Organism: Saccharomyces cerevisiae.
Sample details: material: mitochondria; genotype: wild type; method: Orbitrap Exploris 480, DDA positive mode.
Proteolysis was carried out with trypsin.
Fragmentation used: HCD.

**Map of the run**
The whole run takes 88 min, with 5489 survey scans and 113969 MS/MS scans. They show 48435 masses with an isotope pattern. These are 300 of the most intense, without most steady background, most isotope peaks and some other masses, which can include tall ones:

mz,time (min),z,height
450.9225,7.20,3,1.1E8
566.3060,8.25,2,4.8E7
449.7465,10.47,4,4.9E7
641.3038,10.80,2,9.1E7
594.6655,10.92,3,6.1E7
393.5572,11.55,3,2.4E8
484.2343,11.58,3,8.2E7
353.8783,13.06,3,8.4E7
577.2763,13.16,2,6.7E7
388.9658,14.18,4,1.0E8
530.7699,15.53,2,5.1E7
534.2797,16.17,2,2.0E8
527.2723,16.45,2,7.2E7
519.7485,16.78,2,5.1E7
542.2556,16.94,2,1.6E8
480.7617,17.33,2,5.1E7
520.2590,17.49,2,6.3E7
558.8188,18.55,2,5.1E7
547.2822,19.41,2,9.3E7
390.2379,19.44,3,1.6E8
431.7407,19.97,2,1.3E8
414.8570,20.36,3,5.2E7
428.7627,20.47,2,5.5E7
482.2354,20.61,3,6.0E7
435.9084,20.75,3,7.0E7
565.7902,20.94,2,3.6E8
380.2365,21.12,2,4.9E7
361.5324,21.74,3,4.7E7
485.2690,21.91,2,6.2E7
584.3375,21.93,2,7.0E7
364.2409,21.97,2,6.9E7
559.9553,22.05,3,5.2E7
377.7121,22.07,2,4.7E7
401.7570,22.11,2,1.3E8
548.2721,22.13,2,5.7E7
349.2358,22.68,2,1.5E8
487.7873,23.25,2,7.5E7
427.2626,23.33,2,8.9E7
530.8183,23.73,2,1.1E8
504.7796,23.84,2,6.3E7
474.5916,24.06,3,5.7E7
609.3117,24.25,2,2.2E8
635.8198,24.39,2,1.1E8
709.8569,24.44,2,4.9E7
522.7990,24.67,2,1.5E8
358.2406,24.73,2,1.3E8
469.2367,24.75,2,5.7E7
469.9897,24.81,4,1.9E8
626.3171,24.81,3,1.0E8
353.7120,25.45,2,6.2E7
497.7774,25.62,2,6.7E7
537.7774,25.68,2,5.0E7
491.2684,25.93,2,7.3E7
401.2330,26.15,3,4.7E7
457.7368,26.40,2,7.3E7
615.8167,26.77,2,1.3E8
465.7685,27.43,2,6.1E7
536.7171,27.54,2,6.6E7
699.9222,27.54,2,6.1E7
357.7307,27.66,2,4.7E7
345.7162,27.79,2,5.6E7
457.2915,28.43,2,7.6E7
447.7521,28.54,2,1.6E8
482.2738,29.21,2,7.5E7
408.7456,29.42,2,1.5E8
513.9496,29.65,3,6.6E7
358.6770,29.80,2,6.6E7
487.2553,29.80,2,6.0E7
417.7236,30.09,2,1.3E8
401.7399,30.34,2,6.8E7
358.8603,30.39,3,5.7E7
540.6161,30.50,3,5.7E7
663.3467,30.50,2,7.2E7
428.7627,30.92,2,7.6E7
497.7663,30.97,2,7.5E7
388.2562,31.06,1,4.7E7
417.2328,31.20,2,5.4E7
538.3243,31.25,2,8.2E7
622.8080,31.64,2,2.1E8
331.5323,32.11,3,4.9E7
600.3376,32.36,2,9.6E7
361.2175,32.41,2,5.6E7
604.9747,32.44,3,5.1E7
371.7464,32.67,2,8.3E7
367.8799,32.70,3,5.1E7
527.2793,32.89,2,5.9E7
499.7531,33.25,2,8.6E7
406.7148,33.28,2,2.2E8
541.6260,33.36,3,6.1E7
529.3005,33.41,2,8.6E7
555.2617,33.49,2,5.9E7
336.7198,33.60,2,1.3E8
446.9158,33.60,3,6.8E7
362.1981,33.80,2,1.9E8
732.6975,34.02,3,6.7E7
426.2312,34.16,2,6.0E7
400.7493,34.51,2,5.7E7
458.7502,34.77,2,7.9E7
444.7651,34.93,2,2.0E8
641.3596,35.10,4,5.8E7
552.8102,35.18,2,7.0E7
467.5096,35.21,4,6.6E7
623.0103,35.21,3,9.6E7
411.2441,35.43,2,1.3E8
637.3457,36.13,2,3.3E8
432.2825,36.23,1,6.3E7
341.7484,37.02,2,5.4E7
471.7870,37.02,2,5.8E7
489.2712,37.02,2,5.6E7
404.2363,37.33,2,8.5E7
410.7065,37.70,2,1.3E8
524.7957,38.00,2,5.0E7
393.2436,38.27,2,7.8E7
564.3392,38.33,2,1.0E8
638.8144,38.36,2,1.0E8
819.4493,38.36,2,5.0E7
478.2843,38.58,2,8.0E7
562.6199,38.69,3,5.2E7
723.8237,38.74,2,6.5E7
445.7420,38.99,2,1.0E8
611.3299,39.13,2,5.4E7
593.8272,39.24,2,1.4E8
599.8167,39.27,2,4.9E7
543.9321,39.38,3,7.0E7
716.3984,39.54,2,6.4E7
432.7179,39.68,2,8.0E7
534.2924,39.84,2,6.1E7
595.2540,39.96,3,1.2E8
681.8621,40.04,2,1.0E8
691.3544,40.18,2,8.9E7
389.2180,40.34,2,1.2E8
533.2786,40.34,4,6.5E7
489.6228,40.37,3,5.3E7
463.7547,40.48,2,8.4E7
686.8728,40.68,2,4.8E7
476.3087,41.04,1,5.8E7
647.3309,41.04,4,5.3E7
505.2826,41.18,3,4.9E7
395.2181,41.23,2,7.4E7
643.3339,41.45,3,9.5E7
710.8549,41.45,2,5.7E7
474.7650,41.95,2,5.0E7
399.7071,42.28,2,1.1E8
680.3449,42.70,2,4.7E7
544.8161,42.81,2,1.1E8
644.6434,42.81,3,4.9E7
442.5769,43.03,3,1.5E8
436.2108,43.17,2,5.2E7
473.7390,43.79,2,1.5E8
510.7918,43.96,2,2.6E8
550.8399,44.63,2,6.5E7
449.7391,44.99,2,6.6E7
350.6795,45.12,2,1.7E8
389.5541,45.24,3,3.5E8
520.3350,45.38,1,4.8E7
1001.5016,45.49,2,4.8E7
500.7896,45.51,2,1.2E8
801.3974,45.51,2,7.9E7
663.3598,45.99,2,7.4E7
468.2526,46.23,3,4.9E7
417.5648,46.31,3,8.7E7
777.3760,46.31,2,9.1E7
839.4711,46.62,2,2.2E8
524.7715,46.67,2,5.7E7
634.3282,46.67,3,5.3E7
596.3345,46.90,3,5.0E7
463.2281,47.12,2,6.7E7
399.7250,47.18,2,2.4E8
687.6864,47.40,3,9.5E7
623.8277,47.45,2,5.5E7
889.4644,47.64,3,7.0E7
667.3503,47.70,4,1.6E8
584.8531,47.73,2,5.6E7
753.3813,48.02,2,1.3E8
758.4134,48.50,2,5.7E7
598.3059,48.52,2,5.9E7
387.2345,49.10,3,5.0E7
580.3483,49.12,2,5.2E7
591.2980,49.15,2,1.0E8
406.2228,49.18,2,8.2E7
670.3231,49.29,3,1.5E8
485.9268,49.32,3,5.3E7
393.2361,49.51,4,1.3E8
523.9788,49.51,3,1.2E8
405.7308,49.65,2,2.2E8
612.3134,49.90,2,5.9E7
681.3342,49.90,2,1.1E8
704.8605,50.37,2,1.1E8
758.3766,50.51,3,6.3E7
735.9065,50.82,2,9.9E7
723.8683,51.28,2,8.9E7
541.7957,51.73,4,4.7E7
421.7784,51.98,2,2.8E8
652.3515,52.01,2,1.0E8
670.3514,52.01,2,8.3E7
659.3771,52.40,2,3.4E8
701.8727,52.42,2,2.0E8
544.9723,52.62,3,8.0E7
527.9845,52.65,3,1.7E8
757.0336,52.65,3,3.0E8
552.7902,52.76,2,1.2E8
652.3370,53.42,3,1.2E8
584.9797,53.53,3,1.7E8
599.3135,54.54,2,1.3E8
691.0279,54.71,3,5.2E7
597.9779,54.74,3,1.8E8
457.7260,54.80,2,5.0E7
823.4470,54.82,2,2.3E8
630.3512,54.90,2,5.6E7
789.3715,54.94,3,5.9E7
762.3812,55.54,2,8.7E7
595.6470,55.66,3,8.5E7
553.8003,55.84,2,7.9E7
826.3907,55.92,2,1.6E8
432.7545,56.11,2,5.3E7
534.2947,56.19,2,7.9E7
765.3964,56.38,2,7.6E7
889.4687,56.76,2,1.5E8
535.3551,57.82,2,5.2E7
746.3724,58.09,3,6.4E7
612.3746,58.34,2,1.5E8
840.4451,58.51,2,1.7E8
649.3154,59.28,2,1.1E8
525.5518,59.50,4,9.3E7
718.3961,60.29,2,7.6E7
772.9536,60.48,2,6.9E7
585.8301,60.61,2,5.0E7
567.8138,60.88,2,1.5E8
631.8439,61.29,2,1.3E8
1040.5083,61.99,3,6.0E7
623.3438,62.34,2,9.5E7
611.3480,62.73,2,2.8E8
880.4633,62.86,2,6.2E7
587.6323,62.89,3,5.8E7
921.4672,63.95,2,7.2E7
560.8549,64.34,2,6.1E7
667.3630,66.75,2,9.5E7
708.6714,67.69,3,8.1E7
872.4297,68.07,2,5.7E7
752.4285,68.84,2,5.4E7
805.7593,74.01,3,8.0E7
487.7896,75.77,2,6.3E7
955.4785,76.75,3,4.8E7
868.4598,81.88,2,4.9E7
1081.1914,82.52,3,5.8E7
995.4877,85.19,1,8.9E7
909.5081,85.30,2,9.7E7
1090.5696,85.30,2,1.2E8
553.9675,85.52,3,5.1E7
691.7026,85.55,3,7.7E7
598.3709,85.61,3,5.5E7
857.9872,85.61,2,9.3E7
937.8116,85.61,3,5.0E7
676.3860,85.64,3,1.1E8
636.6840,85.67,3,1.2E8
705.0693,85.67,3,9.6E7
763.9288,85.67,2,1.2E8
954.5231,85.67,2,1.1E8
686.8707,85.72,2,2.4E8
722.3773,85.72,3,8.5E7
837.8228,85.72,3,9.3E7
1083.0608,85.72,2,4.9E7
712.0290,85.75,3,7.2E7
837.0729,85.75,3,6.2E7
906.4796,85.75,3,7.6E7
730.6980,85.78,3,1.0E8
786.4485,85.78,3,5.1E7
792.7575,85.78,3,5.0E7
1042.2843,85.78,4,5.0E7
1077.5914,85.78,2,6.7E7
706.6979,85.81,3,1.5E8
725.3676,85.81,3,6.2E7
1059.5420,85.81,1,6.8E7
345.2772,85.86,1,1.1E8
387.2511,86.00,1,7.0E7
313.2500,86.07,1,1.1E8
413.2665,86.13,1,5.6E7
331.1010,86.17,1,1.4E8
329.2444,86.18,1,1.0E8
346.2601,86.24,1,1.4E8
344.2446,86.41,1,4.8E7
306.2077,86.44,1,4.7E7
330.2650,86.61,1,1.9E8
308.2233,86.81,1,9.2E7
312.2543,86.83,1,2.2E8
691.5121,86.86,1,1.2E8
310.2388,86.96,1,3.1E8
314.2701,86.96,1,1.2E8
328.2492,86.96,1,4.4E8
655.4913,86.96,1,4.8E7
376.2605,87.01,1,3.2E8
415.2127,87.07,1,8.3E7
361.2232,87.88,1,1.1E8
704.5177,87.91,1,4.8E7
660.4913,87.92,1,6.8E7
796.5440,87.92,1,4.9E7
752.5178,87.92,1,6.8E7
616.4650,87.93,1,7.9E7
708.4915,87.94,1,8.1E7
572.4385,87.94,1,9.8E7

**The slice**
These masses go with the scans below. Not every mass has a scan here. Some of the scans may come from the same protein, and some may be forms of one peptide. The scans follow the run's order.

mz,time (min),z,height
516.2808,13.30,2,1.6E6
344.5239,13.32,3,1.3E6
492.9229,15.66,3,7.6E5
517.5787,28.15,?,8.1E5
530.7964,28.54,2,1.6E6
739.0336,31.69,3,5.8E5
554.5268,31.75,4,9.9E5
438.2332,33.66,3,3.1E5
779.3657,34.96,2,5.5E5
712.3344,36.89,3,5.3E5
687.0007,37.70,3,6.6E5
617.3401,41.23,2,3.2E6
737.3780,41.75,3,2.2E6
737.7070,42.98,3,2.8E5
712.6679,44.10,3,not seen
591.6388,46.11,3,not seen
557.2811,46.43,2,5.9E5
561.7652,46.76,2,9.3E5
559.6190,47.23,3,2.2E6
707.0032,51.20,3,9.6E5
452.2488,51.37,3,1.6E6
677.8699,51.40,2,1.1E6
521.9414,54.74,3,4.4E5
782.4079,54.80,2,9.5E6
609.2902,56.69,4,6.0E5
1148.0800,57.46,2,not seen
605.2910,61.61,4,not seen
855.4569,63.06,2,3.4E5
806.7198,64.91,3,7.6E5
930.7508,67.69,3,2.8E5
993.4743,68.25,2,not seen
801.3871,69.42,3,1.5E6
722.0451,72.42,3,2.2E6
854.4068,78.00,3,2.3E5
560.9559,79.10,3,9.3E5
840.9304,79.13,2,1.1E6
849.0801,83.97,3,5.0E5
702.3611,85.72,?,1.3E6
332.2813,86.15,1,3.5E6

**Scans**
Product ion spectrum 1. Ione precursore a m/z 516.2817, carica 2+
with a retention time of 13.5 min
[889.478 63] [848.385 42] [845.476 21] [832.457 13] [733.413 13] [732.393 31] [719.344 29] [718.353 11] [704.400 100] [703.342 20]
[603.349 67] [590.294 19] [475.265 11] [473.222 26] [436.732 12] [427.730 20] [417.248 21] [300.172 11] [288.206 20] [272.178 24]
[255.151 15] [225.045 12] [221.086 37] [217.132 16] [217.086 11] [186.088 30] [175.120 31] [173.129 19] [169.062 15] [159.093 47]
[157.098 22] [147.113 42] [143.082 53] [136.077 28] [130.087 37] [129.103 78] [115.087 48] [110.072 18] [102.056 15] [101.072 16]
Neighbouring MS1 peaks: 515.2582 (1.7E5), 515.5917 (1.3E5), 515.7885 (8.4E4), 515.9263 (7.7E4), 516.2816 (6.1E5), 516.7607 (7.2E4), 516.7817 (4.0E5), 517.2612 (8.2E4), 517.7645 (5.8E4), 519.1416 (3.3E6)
Best hit: WLNKDVEK
Est. probability: 90%
Alternatives: nothing close
Fragment assignments: {"y1-H2O": 129.103, "Imm-W": 159.093, "y1": 147.113, "y1-NH3": 130.087, "y6": 732.393, "y4-NH3": 473.222, "a2": 272.178, "y7": 845.476, "Imm-E": 102.056, "b2": 300.172}

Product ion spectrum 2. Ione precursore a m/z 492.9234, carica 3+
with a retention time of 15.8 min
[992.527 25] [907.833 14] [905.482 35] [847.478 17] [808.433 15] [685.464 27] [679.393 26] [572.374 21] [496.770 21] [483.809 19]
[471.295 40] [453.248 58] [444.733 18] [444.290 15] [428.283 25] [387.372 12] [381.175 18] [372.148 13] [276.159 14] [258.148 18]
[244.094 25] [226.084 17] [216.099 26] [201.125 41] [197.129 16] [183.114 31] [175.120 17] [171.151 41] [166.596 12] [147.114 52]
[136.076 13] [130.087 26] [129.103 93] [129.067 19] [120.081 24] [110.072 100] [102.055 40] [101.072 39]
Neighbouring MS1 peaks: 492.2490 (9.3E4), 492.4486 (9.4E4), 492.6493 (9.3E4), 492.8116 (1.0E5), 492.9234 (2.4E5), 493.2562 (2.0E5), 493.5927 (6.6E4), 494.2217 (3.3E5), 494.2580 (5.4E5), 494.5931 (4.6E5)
Best hit: NEQISPEAHPNLK
Est. probability: 99%
Alternatives: nothing close
Fragment assignments: {"Imm-H": 110.072, "y1-H2O": 129.103, "y8(2+)": 453.248, "y1": 147.114, "internal-IS": 201.125, "y4": 471.295, "Imm-E": 102.055, "Imm-Q": 101.072, "y8": 905.482, "internal-IS-H2O": 183.114, "y1-NH3": 130.087, "a2": 216.099, "y6": 679.393, "y9": 992.527, "b2": 244.094, "y9(2+)": 496.770, "y8-NH3(2+)": 444.733, "b2-H2O": 226.084, "y7": 808.433, "b3": 372.148}

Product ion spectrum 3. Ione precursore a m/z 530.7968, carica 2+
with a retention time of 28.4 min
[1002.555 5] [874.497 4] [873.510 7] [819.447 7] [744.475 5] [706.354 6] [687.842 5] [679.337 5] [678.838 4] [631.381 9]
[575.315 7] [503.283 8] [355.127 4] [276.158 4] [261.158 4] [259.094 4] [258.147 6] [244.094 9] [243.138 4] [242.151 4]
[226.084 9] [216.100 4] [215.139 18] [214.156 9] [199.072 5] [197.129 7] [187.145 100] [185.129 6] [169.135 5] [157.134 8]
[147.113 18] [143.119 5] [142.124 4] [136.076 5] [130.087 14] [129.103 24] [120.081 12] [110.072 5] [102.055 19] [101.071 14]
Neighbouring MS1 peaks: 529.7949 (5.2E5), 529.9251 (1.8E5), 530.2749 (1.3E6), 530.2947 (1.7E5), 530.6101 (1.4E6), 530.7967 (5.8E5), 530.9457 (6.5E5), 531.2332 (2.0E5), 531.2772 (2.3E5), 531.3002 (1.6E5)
Best hit: QLLMASGVNK
Est. probability: 99%
Alternatives: nothing close
Fragment assignments: {"y1-H2O": 129.103, "y1": 147.113, "y1-NH3": 130.087, "a1": 101.071, "a2": 214.156, "y6": 575.315, "y8": 819.447, "y7": 706.354, "y2": 261.158, "internal-ASG": 216.100, "b2": 242.151}
Likely also present: TLENEEEIKNLEK (3+), giving b2 215.139, y2 276.158, y4 503.283, y5 631.381, y7 873.510, y8 1002.555

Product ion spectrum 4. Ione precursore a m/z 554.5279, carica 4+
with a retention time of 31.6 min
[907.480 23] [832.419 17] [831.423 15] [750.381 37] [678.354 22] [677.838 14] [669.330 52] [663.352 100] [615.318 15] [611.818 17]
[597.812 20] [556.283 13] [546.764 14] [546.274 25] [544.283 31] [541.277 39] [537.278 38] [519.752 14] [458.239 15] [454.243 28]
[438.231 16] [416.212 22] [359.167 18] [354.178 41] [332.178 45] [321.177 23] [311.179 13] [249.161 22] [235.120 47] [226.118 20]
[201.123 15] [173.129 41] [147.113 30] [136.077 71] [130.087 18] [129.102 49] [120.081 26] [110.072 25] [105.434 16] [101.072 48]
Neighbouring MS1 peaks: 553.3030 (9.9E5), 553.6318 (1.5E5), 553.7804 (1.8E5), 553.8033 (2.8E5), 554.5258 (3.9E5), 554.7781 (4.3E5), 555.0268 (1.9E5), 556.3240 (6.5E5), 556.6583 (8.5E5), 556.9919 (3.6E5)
Best hit: RSDGKPSFYALDQSPQQYK
Est. probability: 99%
Alternatives: nothing close
Fragment assignments: {"y5": 663.352, "Imm-Y": 136.077, "b12(2+)": 669.330, "y1-H2O": 129.102, "Imm-Q": 101.072, "y5(2+)": 332.178, "internal-PQQ": 354.178, "y6": 750.381, "b5": 544.283, "y1": 147.113, "Imm-F": 120.081, "b10-H2O(2+)": 546.274, "b6(2+)": 321.177, "internal-PQ": 226.118, "y1-NH3": 130.087, "b3": 359.167, "b11(2+)": 611.818, "y3": 438.231, "b10-NH3(2+)": 546.764, "b9(2+)": 519.752}

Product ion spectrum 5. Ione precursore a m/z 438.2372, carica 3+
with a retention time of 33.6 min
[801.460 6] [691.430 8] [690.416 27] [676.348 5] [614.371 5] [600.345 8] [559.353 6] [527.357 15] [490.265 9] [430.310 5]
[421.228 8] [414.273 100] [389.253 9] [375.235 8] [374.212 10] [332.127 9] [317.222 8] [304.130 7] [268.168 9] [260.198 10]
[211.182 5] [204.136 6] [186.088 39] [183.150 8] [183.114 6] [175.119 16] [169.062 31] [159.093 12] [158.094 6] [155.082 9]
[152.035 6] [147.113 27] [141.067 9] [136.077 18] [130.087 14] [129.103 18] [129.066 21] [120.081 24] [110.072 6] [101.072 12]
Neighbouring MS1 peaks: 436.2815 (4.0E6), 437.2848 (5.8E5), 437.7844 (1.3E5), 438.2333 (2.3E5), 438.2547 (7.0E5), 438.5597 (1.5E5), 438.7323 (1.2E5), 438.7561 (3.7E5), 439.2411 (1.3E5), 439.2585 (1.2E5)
Best hit: no peptide assigned

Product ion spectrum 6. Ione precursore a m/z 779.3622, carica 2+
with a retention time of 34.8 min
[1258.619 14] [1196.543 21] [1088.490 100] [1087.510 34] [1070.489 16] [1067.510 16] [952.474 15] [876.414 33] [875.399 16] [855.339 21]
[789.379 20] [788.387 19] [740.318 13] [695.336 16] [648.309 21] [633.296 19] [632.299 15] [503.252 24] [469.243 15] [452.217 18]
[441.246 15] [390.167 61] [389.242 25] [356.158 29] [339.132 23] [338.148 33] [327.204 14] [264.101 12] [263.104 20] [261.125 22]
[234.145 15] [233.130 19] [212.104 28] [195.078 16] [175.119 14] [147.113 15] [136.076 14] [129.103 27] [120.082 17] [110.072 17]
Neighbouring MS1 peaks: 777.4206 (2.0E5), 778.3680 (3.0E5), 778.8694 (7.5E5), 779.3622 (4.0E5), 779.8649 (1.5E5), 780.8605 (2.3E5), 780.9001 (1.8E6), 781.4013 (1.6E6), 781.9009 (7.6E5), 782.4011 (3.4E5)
Best hit: FDVEDEKDIYER
Est. probability: 99%
Alternatives: nothing close
Fragment assignments: {"y9": 1196.543, "y10(2+)": 648.309, "b2": 263.104, "Imm-F": 120.082, "y5": 695.336, "y8": 1067.510, "y7": 952.474, "y1": 175.119, "Imm-Y": 136.076}

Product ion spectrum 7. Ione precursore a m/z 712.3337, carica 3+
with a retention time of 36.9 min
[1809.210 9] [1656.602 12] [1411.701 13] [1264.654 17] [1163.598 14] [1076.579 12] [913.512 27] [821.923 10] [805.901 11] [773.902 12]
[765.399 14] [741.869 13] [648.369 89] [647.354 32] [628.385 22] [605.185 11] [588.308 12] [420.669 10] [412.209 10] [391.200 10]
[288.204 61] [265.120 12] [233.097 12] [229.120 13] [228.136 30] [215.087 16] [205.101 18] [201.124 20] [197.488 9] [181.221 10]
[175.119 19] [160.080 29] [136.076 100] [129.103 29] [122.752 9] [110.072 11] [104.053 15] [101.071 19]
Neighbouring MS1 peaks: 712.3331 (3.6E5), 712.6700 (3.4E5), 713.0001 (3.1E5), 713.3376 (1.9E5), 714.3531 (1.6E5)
Best hit: MTYEQAM(+15.99)TSYGIDKPDLR
Est. probability: 99%
Alternatives: nothing close
Fragment assignments: {"Imm-Y": 136.076, "y2": 288.204, "y8": 913.512, "y5": 628.385, "internal-ID-CO": 201.124, "Imm-Q": 101.071, "y1": 175.119, "a2": 205.101, "y11": 1264.654, "b2-H2O": 215.087, "Imm-M": 104.053, "y10": 1163.598, "y12": 1411.701, "internal-ID": 229.120, "y13(2+)": 741.869, "internal-TY": 265.120, "y9": 1076.579, "b2": 233.097, "y14-CH4SO(2+)": 773.902, "y14(2+)": 805.901}

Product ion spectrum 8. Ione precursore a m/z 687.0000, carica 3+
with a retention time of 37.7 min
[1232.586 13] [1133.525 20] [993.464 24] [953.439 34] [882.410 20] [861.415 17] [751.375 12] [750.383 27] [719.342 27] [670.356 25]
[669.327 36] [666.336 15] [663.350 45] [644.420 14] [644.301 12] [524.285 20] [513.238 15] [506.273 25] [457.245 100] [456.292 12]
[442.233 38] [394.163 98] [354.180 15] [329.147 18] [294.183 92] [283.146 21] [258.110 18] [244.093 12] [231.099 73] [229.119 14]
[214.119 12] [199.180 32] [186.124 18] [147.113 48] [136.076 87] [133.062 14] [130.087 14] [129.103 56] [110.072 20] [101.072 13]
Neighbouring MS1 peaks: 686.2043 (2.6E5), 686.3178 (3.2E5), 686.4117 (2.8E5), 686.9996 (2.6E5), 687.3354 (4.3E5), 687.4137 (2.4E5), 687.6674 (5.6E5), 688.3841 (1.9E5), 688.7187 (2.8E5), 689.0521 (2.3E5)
Compared with scan 4, the neutral mass is about 156.10 Da lighter. Shared peaks include that scan's y1, y5 and y6.
Best hit: SDGKPSFYALDQSPQQYK
Est. probability: 90%
Alternatives: nothing close
Fragment assignments: {"Imm-Y": 136.076, "y1-H2O": 129.103, "y1": 147.113, "y5": 663.350, "b9": 953.439, "b7": 719.342, "y6": 750.383, "y8": 993.464, "b8": 882.410, "y7-NH3": 861.415, "internal-PQQ": 354.180, "y1-NH3": 130.087, "Imm-Q": 101.072}

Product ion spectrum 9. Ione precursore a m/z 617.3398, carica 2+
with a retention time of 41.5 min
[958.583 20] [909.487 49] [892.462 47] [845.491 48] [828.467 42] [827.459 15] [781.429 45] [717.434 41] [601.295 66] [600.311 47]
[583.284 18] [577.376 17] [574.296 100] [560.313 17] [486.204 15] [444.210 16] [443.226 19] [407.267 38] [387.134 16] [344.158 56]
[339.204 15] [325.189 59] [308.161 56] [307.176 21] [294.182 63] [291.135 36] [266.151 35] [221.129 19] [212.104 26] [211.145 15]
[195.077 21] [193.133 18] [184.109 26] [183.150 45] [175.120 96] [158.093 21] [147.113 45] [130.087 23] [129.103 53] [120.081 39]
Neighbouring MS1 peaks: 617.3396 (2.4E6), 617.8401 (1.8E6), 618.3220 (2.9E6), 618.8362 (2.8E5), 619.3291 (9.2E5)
Best hit: NPIQGM(+15.99)AVIFK
Est. probability: 99%
Alternatives: nothing close
Fragment assignments: {"y2": 294.182, "b3": 325.189, "b3-NH3": 308.161, "y1-H2O": 129.103, "y8": 909.487, "y8-CH4SO": 845.491, "y8-NH3": 892.462, "y1": 147.113, "y7": 781.429, "internal-PI-CO": 183.150, "y7-CH4SO": 717.434, "Imm-F": 120.081, "y3": 407.267, "b2": 212.104, "a2": 184.109, "y1-NH3": 130.087, "b3-H2O": 307.176, "b2-NH3": 195.077, "y10(2+)": 560.313, "y5": 577.376, "internal-PI": 211.145, "internal-PIQ": 339.204}

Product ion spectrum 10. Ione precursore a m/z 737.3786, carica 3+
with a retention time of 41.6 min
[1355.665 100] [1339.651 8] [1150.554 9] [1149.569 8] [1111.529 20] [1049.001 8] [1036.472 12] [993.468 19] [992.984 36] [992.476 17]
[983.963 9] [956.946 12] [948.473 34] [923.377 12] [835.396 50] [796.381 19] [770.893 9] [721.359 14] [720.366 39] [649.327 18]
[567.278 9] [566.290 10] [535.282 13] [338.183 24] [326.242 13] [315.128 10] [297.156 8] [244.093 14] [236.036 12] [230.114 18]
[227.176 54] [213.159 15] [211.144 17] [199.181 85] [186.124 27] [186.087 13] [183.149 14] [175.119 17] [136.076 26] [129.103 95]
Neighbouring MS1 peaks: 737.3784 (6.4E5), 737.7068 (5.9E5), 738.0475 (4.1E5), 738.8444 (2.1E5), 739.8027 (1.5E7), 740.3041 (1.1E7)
Best hit: ILANEEGKPFYLDANSATTR
Est. probability: 99%
Alternatives: nothing close
Fragment assignments: {"y12": 1355.665, "a2": 199.181, "b2": 227.176, "y8": 835.396, "y7": 720.366, "y18(2+) isotope": 992.984, "y9": 948.473, "internal-GK": 186.124, "Imm-Y": 136.076, "y10": 1111.529, "y6": 649.327, "y1": 175.119, "y18(2+)": 992.476, "internal-NE": 244.093, "internal-AN": 186.087, "y5": 535.282, "y17(2+)": 956.946, "internal-ANE": 315.128, "y14(2+)": 770.893, "y18-NH3(2+)": 983.963, "y19(2+)": 1049.001}

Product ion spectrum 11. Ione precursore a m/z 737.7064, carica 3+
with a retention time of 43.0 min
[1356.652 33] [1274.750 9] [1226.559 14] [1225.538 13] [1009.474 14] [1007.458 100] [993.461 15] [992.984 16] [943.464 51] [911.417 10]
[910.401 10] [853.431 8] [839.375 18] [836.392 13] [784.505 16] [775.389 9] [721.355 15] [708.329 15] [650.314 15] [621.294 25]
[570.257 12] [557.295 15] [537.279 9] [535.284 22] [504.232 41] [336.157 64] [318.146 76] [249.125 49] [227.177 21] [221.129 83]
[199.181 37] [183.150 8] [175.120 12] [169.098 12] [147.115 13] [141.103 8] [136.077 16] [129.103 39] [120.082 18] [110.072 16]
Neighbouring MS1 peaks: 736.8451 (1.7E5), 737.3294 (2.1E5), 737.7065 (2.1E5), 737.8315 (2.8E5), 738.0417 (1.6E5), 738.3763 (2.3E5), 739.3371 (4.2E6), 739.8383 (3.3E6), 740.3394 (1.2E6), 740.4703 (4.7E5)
Compared with scan 10, this peptide measures about 0.98 Da heavier. Recurring here: that scan's b2, y1 and y5. Shifted by that mass: scan 10's y6 to 650.314, y7 to 721.355, y12 to 1356.652.
Best hit: ILANEEGKPFYLDAN(+0.98)SATTR
Est. probability: 90%
Alternatives: nothing close
Fragment assignments: {"a2": 199.181, "y12": 1356.652, "y11-H2O(2+)": 621.294, "y5": 535.284, "b2": 227.177, "Imm-F": 120.082, "Imm-Y": 136.077, "y7": 721.355, "y6": 650.314, "y1": 175.120}

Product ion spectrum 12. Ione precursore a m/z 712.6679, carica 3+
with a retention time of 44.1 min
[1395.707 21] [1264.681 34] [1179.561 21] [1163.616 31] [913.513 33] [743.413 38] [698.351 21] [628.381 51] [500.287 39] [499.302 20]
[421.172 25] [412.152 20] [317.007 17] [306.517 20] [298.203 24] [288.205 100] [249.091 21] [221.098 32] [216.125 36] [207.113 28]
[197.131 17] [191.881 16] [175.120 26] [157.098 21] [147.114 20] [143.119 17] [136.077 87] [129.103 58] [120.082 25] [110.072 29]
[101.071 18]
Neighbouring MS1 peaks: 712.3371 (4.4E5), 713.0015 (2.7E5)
Best hit: M(+15.99)TYEQAMTSYGIDKPDLR with an M+1 precursor
Est. probability: 99%
Alternatives: nothing close
Fragment assignments: {"y2": 288.205, "Imm-Y": 136.077, "y5": 628.381, "y4": 500.287, "y6": 743.413, "y8": 913.513, "a2": 221.098, "y10": 1163.616, "y1": 175.120, "internal-YEQ": 421.172, "y12(2+)": 698.351, "y12": 1395.707, "b2": 249.091, "b3": 412.152, "Imm-Q": 101.071}

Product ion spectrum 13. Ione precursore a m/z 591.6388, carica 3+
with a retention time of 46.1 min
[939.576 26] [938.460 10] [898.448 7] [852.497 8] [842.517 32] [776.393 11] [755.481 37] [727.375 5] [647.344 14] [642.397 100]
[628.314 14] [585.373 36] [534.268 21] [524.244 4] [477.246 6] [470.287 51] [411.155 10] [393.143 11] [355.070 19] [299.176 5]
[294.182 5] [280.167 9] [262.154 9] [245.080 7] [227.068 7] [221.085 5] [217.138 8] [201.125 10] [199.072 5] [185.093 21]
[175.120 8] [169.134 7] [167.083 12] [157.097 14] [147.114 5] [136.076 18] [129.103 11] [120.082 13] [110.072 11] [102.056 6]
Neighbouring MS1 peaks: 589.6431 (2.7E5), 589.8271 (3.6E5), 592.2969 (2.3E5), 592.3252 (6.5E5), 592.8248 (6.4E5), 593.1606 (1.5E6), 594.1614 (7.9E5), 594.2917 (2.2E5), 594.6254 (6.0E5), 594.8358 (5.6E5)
Best hit: HYDLVVNGVELGGGSTR
Est. probability: 99%
Alternatives: nothing close
Fragment assignments: {"y6": 534.268, "Imm-Y": 136.076, "y7": 647.344, "b5": 628.314, "Imm-H": 110.072, "y8": 776.393, "y1": 175.120, "b8": 898.448, "Imm-E": 102.056, "y5": 477.246, "b6": 727.375}
Likely also present: EDPSLGPLISR (2+), giving b2 245.080, y2 262.154, y5 585.373, y6 642.397, y7 755.481, y8 842.517

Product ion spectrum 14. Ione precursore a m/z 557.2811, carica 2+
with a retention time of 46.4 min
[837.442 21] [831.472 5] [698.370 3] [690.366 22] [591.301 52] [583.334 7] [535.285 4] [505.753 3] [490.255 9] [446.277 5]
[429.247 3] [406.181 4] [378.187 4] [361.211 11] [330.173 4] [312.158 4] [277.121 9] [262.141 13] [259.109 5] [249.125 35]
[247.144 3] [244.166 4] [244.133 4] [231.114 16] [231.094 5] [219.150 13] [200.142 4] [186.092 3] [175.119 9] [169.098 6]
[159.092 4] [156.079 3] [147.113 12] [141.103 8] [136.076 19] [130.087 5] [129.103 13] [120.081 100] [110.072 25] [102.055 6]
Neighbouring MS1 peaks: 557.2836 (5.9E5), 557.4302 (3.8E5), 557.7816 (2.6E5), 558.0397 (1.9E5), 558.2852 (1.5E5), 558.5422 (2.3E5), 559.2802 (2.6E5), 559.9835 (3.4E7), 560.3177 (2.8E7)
Best hit: EFFVTEVDK
Est. probability: 99%
Alternatives: nothing close
Fragment assignments: {"Imm-F": 120.081, "y5": 591.301, "a2": 249.125, "y6": 690.366, "y7": 837.442, "y2": 262.141, "internal-FV-CO": 219.150, "y1-H2O": 129.103, "y1": 147.113, "y3": 361.211, "b2": 277.121, "y4": 490.255, "a1": 102.055, "y1-NH3": 130.087, "b2-H2O": 259.109, "y2-H2O": 244.133, "b3-H2O": 406.181, "internal-FV": 247.144}

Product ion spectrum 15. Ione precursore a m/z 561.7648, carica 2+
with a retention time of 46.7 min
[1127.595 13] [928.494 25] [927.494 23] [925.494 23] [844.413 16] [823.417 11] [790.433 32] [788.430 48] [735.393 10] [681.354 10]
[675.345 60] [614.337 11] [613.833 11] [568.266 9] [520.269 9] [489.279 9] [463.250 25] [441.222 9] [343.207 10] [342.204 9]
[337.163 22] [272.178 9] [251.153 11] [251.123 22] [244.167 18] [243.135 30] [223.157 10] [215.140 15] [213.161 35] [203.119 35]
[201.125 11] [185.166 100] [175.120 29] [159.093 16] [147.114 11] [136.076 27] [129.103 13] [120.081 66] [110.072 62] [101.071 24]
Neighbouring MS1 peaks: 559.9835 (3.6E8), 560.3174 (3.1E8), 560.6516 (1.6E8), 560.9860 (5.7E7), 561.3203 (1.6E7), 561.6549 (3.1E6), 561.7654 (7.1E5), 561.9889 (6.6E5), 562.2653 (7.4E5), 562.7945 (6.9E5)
Best hit: FMYLYEEK
Est. probability: 99%
Alternatives: nothing close
Fragment assignments: {"Imm-F": 120.081, "Imm-Y": 136.076, "a2": 251.123, "y6": 844.413, "y1-H2O": 129.103, "y1": 147.114, "y5": 681.354, "y4": 568.266}

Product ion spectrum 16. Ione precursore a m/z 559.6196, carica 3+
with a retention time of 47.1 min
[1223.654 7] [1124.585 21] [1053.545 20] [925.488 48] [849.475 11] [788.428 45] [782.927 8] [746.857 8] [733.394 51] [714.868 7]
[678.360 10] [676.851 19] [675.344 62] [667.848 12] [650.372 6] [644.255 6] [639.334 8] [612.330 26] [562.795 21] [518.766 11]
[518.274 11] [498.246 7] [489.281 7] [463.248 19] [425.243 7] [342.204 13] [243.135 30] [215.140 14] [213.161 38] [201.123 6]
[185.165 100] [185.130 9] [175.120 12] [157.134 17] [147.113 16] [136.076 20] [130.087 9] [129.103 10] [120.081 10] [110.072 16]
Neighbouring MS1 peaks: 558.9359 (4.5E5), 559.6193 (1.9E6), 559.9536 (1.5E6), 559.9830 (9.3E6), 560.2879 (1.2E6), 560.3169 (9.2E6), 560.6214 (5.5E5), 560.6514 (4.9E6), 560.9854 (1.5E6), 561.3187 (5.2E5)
Best hit: IAPM(+15.99)FDHPLSLYEK
Est. probability: 90%
Alternatives: nothing close
Fragment assignments: {"Imm-Y": 136.076, "a2": 157.134, "Imm-H": 110.072, "y1": 147.113, "y7": 849.475, "Imm-F": 120.081, "y1-H2O": 129.103, "y1-NH3": 130.087, "b2": 185.130, "y5": 639.334, "y12(2+)": 746.857, "y12-CH4SO(2+)": 714.868, "y12(3+)": 498.246, "y7(2+)": 425.243}

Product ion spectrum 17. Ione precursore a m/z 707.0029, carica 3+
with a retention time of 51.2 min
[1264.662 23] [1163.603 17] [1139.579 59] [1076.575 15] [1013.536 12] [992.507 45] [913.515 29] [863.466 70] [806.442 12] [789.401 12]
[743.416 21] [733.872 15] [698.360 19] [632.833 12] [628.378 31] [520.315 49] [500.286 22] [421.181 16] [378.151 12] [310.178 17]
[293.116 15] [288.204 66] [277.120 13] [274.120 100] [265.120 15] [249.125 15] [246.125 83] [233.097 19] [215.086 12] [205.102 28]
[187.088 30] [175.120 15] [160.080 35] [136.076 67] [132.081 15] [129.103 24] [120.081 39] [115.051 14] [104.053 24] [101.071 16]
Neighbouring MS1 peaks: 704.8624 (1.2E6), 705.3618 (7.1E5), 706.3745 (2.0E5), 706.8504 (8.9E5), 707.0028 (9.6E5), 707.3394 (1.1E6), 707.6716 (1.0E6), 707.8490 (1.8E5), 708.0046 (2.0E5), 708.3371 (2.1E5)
Against scan 7, the neutral mass is about 15.99 Da lighter. Shared peaks include scan 7's b2, y1, y2, y5, y8, y9, y10 and y11. Shifted by that mass, divided by the ion's charge: scan 7's y13(2+) to 733.872.
Best hit: MTYEQAMTSYGIDKPDLR
Est. probability: 99%
Alternatives: nothing close
Fragment assignments: {"Imm-Y": 136.076, "y2": 288.204, "y5": 628.378, "y8": 913.515, "a2": 205.102, "Imm-M": 104.053, "y11": 1264.662, "y4": 500.286, "y6": 743.416, "b2": 233.097, "y12(2+)": 698.360, "y10": 1163.603, "Imm-Q": 101.071, "y1": 175.120, "y13(2+)": 733.872, "y9": 1076.575, "y11(2+)": 632.833, "b3-H2O": 378.151, "b2-H2O": 215.086}
Likely also present: SWFEGGQTPIYK (2+), giving b2 274.120, y2 310.178, y4 520.315, y7 806.442, y8 863.466, y9 992.507, y10 1139.579

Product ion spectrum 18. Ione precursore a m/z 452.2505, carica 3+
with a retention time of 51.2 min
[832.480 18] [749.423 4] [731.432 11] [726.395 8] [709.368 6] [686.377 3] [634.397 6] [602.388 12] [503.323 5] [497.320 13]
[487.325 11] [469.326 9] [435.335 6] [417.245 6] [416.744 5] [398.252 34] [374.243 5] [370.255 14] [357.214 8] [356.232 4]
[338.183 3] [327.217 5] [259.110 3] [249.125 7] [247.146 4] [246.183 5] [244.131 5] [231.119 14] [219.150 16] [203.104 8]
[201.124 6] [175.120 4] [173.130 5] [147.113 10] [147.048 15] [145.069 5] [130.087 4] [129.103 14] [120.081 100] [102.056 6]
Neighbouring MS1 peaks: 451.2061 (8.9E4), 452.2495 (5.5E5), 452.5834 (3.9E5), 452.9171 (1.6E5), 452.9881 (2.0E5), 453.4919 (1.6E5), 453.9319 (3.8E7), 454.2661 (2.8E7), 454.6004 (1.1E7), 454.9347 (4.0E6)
Relative to scan 14, this peptide measures about 241.18 Da heavier. Shared peaks include scan 14's y1. Shifted by that mass: that scan's y2 to 503.323 (y4 here), y3 to 602.388 (y5 here), y4 to 731.432 (y6 here), y5 to 832.480 (y7 here).
Best hit: EFFVTEVDKLK
Est. probability: 99%
Alternatives: nothing close
Fragment assignments: {"Imm-F": 120.081, "y7": 832.480, "internal-FV-CO": 219.150, "y1-H2O": 129.103, "y5": 602.388, "y6": 731.432, "y1": 147.113, "y6-H2O(2+)": 357.214, "a2": 249.125, "a1": 102.056, "internal-VT": 201.124, "internal-DK": 244.131, "y7(2+)": 416.744, "y4": 503.323, "internal-VT-CO": 173.130, "internal-FV": 247.146, "y1-NH3": 130.087, "b2-H2O": 259.110}

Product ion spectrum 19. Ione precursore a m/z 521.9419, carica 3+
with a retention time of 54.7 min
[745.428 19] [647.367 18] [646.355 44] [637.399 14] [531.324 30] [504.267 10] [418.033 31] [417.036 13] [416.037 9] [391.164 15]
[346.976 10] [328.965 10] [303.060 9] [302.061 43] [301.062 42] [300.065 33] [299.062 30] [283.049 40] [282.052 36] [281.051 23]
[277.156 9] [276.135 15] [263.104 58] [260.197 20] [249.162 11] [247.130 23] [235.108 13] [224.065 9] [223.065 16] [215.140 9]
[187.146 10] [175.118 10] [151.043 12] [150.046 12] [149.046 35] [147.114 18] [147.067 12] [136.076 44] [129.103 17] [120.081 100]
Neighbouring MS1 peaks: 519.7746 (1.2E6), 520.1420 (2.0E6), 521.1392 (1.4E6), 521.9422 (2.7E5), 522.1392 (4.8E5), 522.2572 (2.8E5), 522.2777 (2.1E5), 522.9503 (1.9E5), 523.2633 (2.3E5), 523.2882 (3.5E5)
Best hit: YIGENELVDGISVR
Est. probability: 90%
Alternatives: nothing close
Fragment assignments: {"y6": 646.355, "Imm-Y": 136.076, "y5": 531.324, "y7": 745.428, "a2": 249.162, "y1": 175.118, "b2": 277.156}

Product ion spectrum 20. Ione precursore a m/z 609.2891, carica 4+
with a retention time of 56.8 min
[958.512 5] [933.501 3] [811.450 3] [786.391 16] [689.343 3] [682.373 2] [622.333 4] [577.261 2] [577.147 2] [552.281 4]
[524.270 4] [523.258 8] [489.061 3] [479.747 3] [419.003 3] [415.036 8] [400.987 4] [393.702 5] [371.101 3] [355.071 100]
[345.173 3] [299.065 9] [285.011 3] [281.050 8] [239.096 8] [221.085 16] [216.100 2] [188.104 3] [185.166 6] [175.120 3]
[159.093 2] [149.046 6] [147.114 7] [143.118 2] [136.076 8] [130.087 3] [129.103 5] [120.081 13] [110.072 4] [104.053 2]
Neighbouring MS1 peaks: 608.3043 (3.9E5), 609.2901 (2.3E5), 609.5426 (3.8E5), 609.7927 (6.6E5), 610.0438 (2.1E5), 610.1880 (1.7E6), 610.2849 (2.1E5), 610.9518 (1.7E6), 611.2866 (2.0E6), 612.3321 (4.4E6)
Best hit: NTM(+15.99)GLIHNLEM(+15.99)NTFPHFTER
Est. probability: 90%
Alternatives: nothing close
Fragment assignments: {"y6": 786.391, "Imm-F": 120.081, "y6(2+)": 393.702, "y4": 552.281, "Imm-H": 110.072, "a2": 188.104, "y5": 689.343, "y1": 175.120, "y5(2+)": 345.173, "b2": 216.100, "Imm-M": 104.053}

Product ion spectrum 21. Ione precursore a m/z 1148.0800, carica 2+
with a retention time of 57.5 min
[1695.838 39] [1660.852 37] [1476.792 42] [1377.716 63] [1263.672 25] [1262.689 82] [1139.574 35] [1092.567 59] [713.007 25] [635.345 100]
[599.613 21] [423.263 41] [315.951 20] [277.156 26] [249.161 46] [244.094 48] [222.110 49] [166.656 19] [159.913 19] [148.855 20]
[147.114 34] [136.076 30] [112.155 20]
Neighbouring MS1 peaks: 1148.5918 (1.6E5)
Compared with scan 19, this peptide measures about 731.34 Da heavier. The peaks in common include scan 19's b2. Shifted by that mass: scan 19's y5 to 1262.689 (y11 here), y6 to 1377.716 (y12 here), y7 to 1476.792 (y13 here).
Best hit: YIGENELVDGISVRDPDYLK
Est. probability: 90%
Alternatives: nothing close
Fragment assignments: {"y5": 635.345, "y11": 1262.689, "y12": 1377.716, "y9": 1092.567, "internal-EN": 244.094, "a2": 249.161, "y13": 1476.792, "y3": 423.263, "b15": 1660.852, "precursor-NH3(2+)": 1139.574, "y1": 147.114, "Imm-Y": 136.076, "b2": 277.156}

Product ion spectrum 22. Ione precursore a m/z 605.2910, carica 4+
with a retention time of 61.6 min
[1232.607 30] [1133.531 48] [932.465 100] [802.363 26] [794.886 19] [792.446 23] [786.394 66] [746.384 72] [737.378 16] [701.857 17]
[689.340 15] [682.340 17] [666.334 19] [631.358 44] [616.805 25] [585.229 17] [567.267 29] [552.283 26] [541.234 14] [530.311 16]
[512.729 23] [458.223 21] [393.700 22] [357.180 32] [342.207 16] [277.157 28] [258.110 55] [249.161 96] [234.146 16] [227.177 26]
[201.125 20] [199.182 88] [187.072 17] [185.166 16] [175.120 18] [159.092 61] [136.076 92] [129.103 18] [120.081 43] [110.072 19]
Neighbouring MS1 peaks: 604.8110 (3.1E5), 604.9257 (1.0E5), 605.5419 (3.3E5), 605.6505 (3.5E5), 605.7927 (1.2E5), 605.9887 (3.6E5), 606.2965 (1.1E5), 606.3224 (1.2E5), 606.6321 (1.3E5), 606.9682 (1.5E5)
Best hit: NTMGLIHNLEM(+15.99)NTFPHFTER
Est. probability: 30%
Alternatives: NTM(+15.99)GLIHNLEMNTFPHFTER (prob. 30%); none of these (prob. 40%)
The doubt is over which residue is modified.
Fragment assignments for the first candidate: {"y6": 786.394, "Imm-F": 120.081, "y4": 552.283, "y6(2+)": 393.700, "Imm-H": 110.072, "y1": 175.120, "y5": 689.340}

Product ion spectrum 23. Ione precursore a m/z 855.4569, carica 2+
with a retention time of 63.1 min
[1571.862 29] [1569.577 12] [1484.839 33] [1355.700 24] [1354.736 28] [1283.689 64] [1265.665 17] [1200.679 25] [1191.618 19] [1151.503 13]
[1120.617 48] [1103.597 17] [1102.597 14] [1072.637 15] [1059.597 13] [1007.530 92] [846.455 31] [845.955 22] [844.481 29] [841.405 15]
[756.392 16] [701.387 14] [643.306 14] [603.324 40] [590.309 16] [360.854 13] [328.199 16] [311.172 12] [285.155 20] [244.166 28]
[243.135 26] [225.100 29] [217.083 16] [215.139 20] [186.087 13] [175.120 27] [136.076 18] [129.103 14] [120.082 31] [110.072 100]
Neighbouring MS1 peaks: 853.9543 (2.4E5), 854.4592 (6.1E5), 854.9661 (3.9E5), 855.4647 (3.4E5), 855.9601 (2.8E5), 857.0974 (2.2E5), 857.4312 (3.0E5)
Best hit: GLNAAYIYQIGLNGSR
Est. probability: 90%
Alternatives: nothing close
Fragment assignments: {"y9": 1007.530, "y11": 1283.689, "y10": 1120.617, "y6": 603.324, "precursor-H2O(2+)": 846.455, "y8": 844.481, "y12": 1354.736, "y1": 175.120, "b3": 285.155, "Imm-Y": 136.076, "y10-NH3": 1103.597, "y11-H2O": 1265.665, "y10-H2O": 1102.597}

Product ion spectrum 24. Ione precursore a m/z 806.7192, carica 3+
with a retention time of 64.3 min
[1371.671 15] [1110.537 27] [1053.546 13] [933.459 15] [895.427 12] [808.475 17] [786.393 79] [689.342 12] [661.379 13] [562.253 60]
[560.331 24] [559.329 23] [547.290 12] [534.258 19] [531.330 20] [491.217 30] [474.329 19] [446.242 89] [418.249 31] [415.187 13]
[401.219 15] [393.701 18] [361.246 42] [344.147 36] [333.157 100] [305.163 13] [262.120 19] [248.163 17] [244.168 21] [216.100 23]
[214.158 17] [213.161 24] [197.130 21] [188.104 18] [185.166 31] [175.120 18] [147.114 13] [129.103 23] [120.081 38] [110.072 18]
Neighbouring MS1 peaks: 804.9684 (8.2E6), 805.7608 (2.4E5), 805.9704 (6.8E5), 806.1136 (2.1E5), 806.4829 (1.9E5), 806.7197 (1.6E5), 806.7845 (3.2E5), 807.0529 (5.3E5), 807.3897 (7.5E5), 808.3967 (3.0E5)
Against scan 20, this peptide measures about 15.99 Da lighter. Recurring here: that scan's b2, y1, y5, y6 and y6(2+).
Best hit: NTMGLIHNLEM(+15.99)NTFPHFTER
Est. probability: 65%
Alternatives: NTM(+15.99)GLIHNLEMNTFPHFTER (prob. 25%)
The doubt is over which residue is modified.
Fragment assignments for the first candidate: {"y6": 786.393, "Imm-F": 120.081, "b2": 216.100, "a2": 188.104, "y6(2+)": 393.701, "y1": 175.120, "Imm-H": 110.072, "y7": 933.459, "y5": 689.342}

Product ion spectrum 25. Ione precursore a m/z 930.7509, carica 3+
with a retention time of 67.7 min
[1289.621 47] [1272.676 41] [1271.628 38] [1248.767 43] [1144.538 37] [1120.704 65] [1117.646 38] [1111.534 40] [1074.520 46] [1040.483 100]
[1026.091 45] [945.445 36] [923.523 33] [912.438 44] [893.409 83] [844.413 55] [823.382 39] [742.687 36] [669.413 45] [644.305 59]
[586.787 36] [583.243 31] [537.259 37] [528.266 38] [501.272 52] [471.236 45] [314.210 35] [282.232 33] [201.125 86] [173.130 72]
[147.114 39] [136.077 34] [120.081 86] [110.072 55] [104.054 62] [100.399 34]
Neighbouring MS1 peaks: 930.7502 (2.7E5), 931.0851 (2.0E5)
Best hit: ADRQPEFTQVDMEMAFANSEDVMK with an M+1 precursor
Est. probability: 90%
Alternatives: nothing close
Fragment assignments: {"y9": 1040.483, "Imm-F": 120.081, "y8": 893.409, "Imm-M": 104.054, "b11(2+)": 644.305, "b7": 844.413, "b4": 471.236, "y10": 1111.534, "y1": 147.114, "b9(2+)": 537.259, "b10(2+)": 586.787, "b8": 945.445}

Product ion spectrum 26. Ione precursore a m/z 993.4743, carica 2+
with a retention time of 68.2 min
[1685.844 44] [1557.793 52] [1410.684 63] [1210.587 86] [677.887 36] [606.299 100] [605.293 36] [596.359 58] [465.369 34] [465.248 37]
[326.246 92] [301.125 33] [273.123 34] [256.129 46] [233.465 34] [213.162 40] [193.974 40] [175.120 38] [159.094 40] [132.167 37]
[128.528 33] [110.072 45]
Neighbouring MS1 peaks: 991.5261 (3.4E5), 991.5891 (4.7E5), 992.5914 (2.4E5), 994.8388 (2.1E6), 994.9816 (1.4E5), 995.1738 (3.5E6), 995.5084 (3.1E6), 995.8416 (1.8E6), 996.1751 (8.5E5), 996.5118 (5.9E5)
Best hit: WNQFSIFQNDETTLSR
Est. probability: 90%
Alternatives: nothing close
Fragment assignments: {"y10": 1210.587, "y12": 1410.684, "y13": 1557.793, "y14": 1685.844, "Imm-W": 159.094, "y1": 175.120, "b2": 301.125}

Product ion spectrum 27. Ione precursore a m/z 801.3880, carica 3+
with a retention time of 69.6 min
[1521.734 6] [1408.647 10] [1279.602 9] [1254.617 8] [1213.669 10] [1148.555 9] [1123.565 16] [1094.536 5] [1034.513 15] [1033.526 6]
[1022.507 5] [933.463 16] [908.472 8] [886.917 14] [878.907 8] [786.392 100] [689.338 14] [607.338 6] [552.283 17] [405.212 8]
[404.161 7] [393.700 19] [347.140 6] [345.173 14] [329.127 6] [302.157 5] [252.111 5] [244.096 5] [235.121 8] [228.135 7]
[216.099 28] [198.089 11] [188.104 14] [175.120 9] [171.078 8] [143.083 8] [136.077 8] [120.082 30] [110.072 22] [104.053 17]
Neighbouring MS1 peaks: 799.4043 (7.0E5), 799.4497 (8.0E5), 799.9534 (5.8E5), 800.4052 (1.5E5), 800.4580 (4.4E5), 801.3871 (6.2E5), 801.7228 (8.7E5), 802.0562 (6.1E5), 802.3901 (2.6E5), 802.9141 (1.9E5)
Against scan 20, the neutral mass is about 31.99 Da lighter. Recurring here: that scan's b2, y1, y4, y5, y5(2+), y6 and y6(2+).
Best hit: NTMGLIHNLEMNTFPHFTER
Est. probability: 99%
Alternatives: nothing close
Fragment assignments: {"y6": 786.392, "Imm-F": 120.082, "b2": 216.099, "Imm-H": 110.072, "y6(2+)": 393.700, "Imm-M": 104.053, "y4": 552.283, "b10": 1123.565, "y7": 933.463, "y8": 1034.513, "y5": 689.338, "y5(2+)": 345.173, "a2": 188.104, "y14(2+)": 886.917, "b2-H2O": 198.089, "y11": 1408.647, "y1": 175.120, "y9": 1148.555, "y10": 1279.602, "b11": 1254.617, "y3": 405.212, "internal-PH": 235.121, "b4": 404.161, "internal-NL": 228.135, "y12": 1521.734, "b3-H2O": 329.127, "b3": 347.140, "internal-HN": 252.111, "internal-MGL": 302.157}

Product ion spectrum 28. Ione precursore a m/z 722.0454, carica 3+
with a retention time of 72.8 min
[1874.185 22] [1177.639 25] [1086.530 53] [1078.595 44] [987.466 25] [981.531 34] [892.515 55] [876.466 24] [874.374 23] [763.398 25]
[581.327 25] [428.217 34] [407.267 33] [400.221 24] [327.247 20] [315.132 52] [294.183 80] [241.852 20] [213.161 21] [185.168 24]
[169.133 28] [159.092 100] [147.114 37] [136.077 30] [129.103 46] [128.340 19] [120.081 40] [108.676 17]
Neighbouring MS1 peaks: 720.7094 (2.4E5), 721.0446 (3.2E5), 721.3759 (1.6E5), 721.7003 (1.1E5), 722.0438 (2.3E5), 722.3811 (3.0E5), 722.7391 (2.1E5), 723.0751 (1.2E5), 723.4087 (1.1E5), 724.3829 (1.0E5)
Best hit: IGEQTHYTGVWN(+0.98)GLVTIFK
Est. probability: 80%
Alternatives: none of these (prob. 20%)
Fragment assignments: {"Imm-W": 159.092, "y2": 294.183, "y8": 892.515, "b10": 1086.530, "internal-GEQ": 315.132, "y1-H2O": 129.103, "y9": 1078.595, "Imm-F": 120.081, "y1": 147.114, "b4": 428.217, "y3": 407.267, "Imm-Y": 136.077, "b9": 987.466, "a4": 400.221, "internal-LV-CO": 185.168, "internal-LV": 213.161}

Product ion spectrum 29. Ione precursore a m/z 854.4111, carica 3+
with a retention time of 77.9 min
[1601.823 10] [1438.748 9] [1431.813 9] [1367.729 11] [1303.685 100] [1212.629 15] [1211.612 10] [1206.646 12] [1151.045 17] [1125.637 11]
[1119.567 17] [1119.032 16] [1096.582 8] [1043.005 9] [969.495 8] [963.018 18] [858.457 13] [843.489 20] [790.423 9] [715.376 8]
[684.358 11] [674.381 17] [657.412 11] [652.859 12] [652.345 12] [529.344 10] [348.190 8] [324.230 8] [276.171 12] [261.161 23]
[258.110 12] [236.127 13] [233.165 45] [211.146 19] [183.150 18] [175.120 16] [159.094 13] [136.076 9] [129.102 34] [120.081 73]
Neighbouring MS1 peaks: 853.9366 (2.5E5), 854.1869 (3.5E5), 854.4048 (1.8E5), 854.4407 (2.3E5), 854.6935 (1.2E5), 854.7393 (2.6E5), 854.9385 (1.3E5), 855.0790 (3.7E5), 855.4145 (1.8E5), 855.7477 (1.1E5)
Best hit: LFSEM(+15.99)DEDFKPSFEWQQLIR
Est. probability: 90%
Alternatives: nothing close
Fragment assignments: {"y10": 1303.685, "Imm-F": 120.081, "a2": 233.165, "b2": 261.161, "y6": 843.489, "y18(2+)": 1151.045, "y1": 175.120, "y18-CH4SO(2+)": 1119.032, "Imm-W": 159.094, "y10(2+)": 652.345, "internal-FK": 276.171, "y9": 1206.646, "y5": 657.412, "y4": 529.344, "y16(2+)": 1043.005, "y15(2+)": 969.495, "b3": 348.190}

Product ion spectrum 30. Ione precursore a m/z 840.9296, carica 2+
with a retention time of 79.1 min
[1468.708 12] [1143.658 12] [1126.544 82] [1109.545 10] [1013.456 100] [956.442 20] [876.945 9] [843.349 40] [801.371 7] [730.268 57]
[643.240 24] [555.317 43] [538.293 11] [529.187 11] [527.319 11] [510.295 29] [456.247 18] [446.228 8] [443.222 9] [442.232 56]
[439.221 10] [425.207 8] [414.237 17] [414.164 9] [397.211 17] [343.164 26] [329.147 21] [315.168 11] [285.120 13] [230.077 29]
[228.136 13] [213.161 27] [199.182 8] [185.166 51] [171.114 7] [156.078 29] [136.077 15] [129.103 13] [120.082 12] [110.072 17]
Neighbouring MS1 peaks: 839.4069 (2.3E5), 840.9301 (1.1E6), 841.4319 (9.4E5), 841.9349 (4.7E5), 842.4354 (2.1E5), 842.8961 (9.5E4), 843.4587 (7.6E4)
Best hit: IVDNIIGLLSNDEEH
Est. probability: 99%
Alternatives: nothing close
Fragment assignments: {"y9": 1013.456, "y10": 1126.544, "y6": 730.268, "b4": 442.232, "a2": 185.166, "b5": 555.317, "y7": 843.349, "internal-DN": 230.077, "y1": 156.078, "b2": 213.161, "internal-DNI": 343.164, "y5": 643.240, "internal-VDN": 329.147, "y8": 956.442, "internal-DNII": 456.247, "a4": 414.237, "Imm-H": 110.072, "y2": 285.120, "internal-NI": 228.136, "y13": 1468.708, "b5-NH3": 538.293, "internal-LSN": 315.168, "y4": 529.187, "a5": 527.319, "y3": 414.164, "b4-NH3": 425.207, "internal-IG": 171.114}

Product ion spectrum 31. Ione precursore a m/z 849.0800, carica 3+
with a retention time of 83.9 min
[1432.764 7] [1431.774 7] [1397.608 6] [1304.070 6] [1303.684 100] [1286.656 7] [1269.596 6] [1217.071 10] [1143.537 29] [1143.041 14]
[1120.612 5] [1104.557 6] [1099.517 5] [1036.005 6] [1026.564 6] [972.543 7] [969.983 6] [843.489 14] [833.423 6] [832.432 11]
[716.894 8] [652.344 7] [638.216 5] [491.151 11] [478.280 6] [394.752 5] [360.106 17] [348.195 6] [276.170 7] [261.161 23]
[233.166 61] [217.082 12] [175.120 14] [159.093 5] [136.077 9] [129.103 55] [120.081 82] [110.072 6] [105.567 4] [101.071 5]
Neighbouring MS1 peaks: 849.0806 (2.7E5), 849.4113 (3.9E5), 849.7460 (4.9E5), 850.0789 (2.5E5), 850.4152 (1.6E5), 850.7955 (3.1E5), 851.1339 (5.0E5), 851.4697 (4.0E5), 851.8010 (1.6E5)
Compared with scan 29, the neutral mass is about 15.99 Da lighter. Shared peaks include scan 29's b2, b3, y1, y6, y10 and y10(2+). Moved by the same mass, divided by the ion's charge: scan 29's y18(2+) to 1143.041.
Best hit: LFSEMDEDFKPSFEWQQLIR
Est. probability: 90%
Alternatives: nothing close
Fragment assignments: {"y10": 1303.684, "Imm-F": 120.081, "a2": 233.166, "y18(2+) isotope": 1143.537, "b2": 261.161, "internal-DED": 360.106, "y18(2+)": 1143.041, "y1": 175.120, "y6": 843.489, "internal-SE": 217.082, "y7": 972.543, "y10-NH3": 1286.656, "y11": 1431.774, "internal-FK": 276.170, "y10(2+)": 652.344, "b3": 348.195, "y17(2+)": 1099.517, "Imm-Q": 101.071, "Imm-W": 159.093}

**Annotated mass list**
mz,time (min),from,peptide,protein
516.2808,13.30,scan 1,WLNKDVEK,MIC26
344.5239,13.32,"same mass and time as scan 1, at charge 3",WLNKDVEK,MIC26
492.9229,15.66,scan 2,NEQISPEAHPNLK,GUT1
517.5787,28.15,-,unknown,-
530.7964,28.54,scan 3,QLLMASGVNK,MSD1
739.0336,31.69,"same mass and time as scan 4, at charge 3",RSDGKPSFYALDQSPQQYK,MSD1
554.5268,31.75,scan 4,RSDGKPSFYALDQSPQQYK,MSD1
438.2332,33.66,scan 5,unknown,-
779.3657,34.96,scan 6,FDVEDEKDIYER,SNL1
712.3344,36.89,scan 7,MTYEQAM(+15.99)TSYGIDKPDLR,MSD1
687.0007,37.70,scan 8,SDGKPSFYALDQSPQQYK,MSD1
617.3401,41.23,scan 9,NPIQGM(+15.99)AVIFK,OAC1
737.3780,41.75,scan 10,ILANEEGKPFYLDANSATTR,CBP2
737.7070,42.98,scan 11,ILANEEGKPFYLDAN(+0.98)SATTR,CBP2
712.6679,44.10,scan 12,M(+15.99)TYEQAMTSYGIDKPDLR with an M+1 precursor,MSD1
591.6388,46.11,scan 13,HYDLVVNGVELGGGSTR,MSD1
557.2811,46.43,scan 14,EFFVTEVDK,CBP2
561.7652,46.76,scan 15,FMYLYEEK,CBP2
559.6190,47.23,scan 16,IAPM(+15.99)FDHPLSLYEK,CBP2
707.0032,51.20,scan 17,MTYEQAMTSYGIDKPDLR,MSD1
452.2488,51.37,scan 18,EFFVTEVDKLK,CBP2
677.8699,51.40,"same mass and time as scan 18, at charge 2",EFFVTEVDKLK,CBP2
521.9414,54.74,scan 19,YIGENELVDGISVR,MIC26
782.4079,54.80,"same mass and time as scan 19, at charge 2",YIGENELVDGISVR,MIC26
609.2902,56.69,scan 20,NTM(+15.99)GLIHNLEM(+15.99)NTFPHFTER,MIC26
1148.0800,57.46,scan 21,YIGENELVDGISVRDPDYLK,MIC26
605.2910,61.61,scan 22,NTMGLIHNLEM(+15.99)NTFPHFTER (only a guess),"MIC26, if the peptide is right"
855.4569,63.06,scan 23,GLNAAYIYQIGLNGSR,OAC1
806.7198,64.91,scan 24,NTMGLIHNLEM(+15.99)NTFPHFTER (site uncertain),MIC26
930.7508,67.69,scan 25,ADRQPEFTQVDMEMAFANSEDVMK with an M+1 precursor,MSD1
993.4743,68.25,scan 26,WNQFSIFQNDETTLSR,CBP2
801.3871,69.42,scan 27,NTMGLIHNLEMNTFPHFTER,MIC26
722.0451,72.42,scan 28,IGEQTHYTGVWN(+0.98)GLVTIFK (uncertain),"OAC1, if the peptide is right"
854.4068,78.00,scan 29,LFSEM(+15.99)DEDFKPSFEWQQLIR,CBP2
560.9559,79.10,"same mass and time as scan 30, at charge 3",IVDNIIGLLSNDEEH,CBP2
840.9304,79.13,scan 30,IVDNIIGLLSNDEEH,CBP2
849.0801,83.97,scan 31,LFSEMDEDFKPSFEWQQLIR,CBP2
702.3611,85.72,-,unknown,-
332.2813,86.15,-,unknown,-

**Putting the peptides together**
- Scans 1, 19, 20, 21, 24 and 27: 4 peptides of MICOS subunit MIC26 (MIC26, P50087). These scans cover residues 51-70, 168-187 and 212-219 of its 233 residues. Scan 22 may belong here too.
- Scans 3, 4, 7, 8, 12, 13, 17 and 25: 6 peptides of Aspartate--tRNA ligase, mitochondrial (MSD1, P15179). These scans cover residues 211-239, 254-277, 320-337 and 544-560 of its 658 residues.
- Scans 9 and 23: 2 peptides of Mitochondrial oxaloacetate transport protein (OAC1, P32332). These scans cover residues 66-76 and 86-101 of its 324 residues. Scan 28 may belong here too.
- Scans 10, 11, 14, 15, 16, 18, 26, 29, 30 and 31: 8 peptides of Cytochrome B pre-mRNA-processing protein 2 (CBP2, P03874). These scans cover residues 104-137, 223-233, 257-276, 421-436, 594-601 and 616-630 of its 630 residues.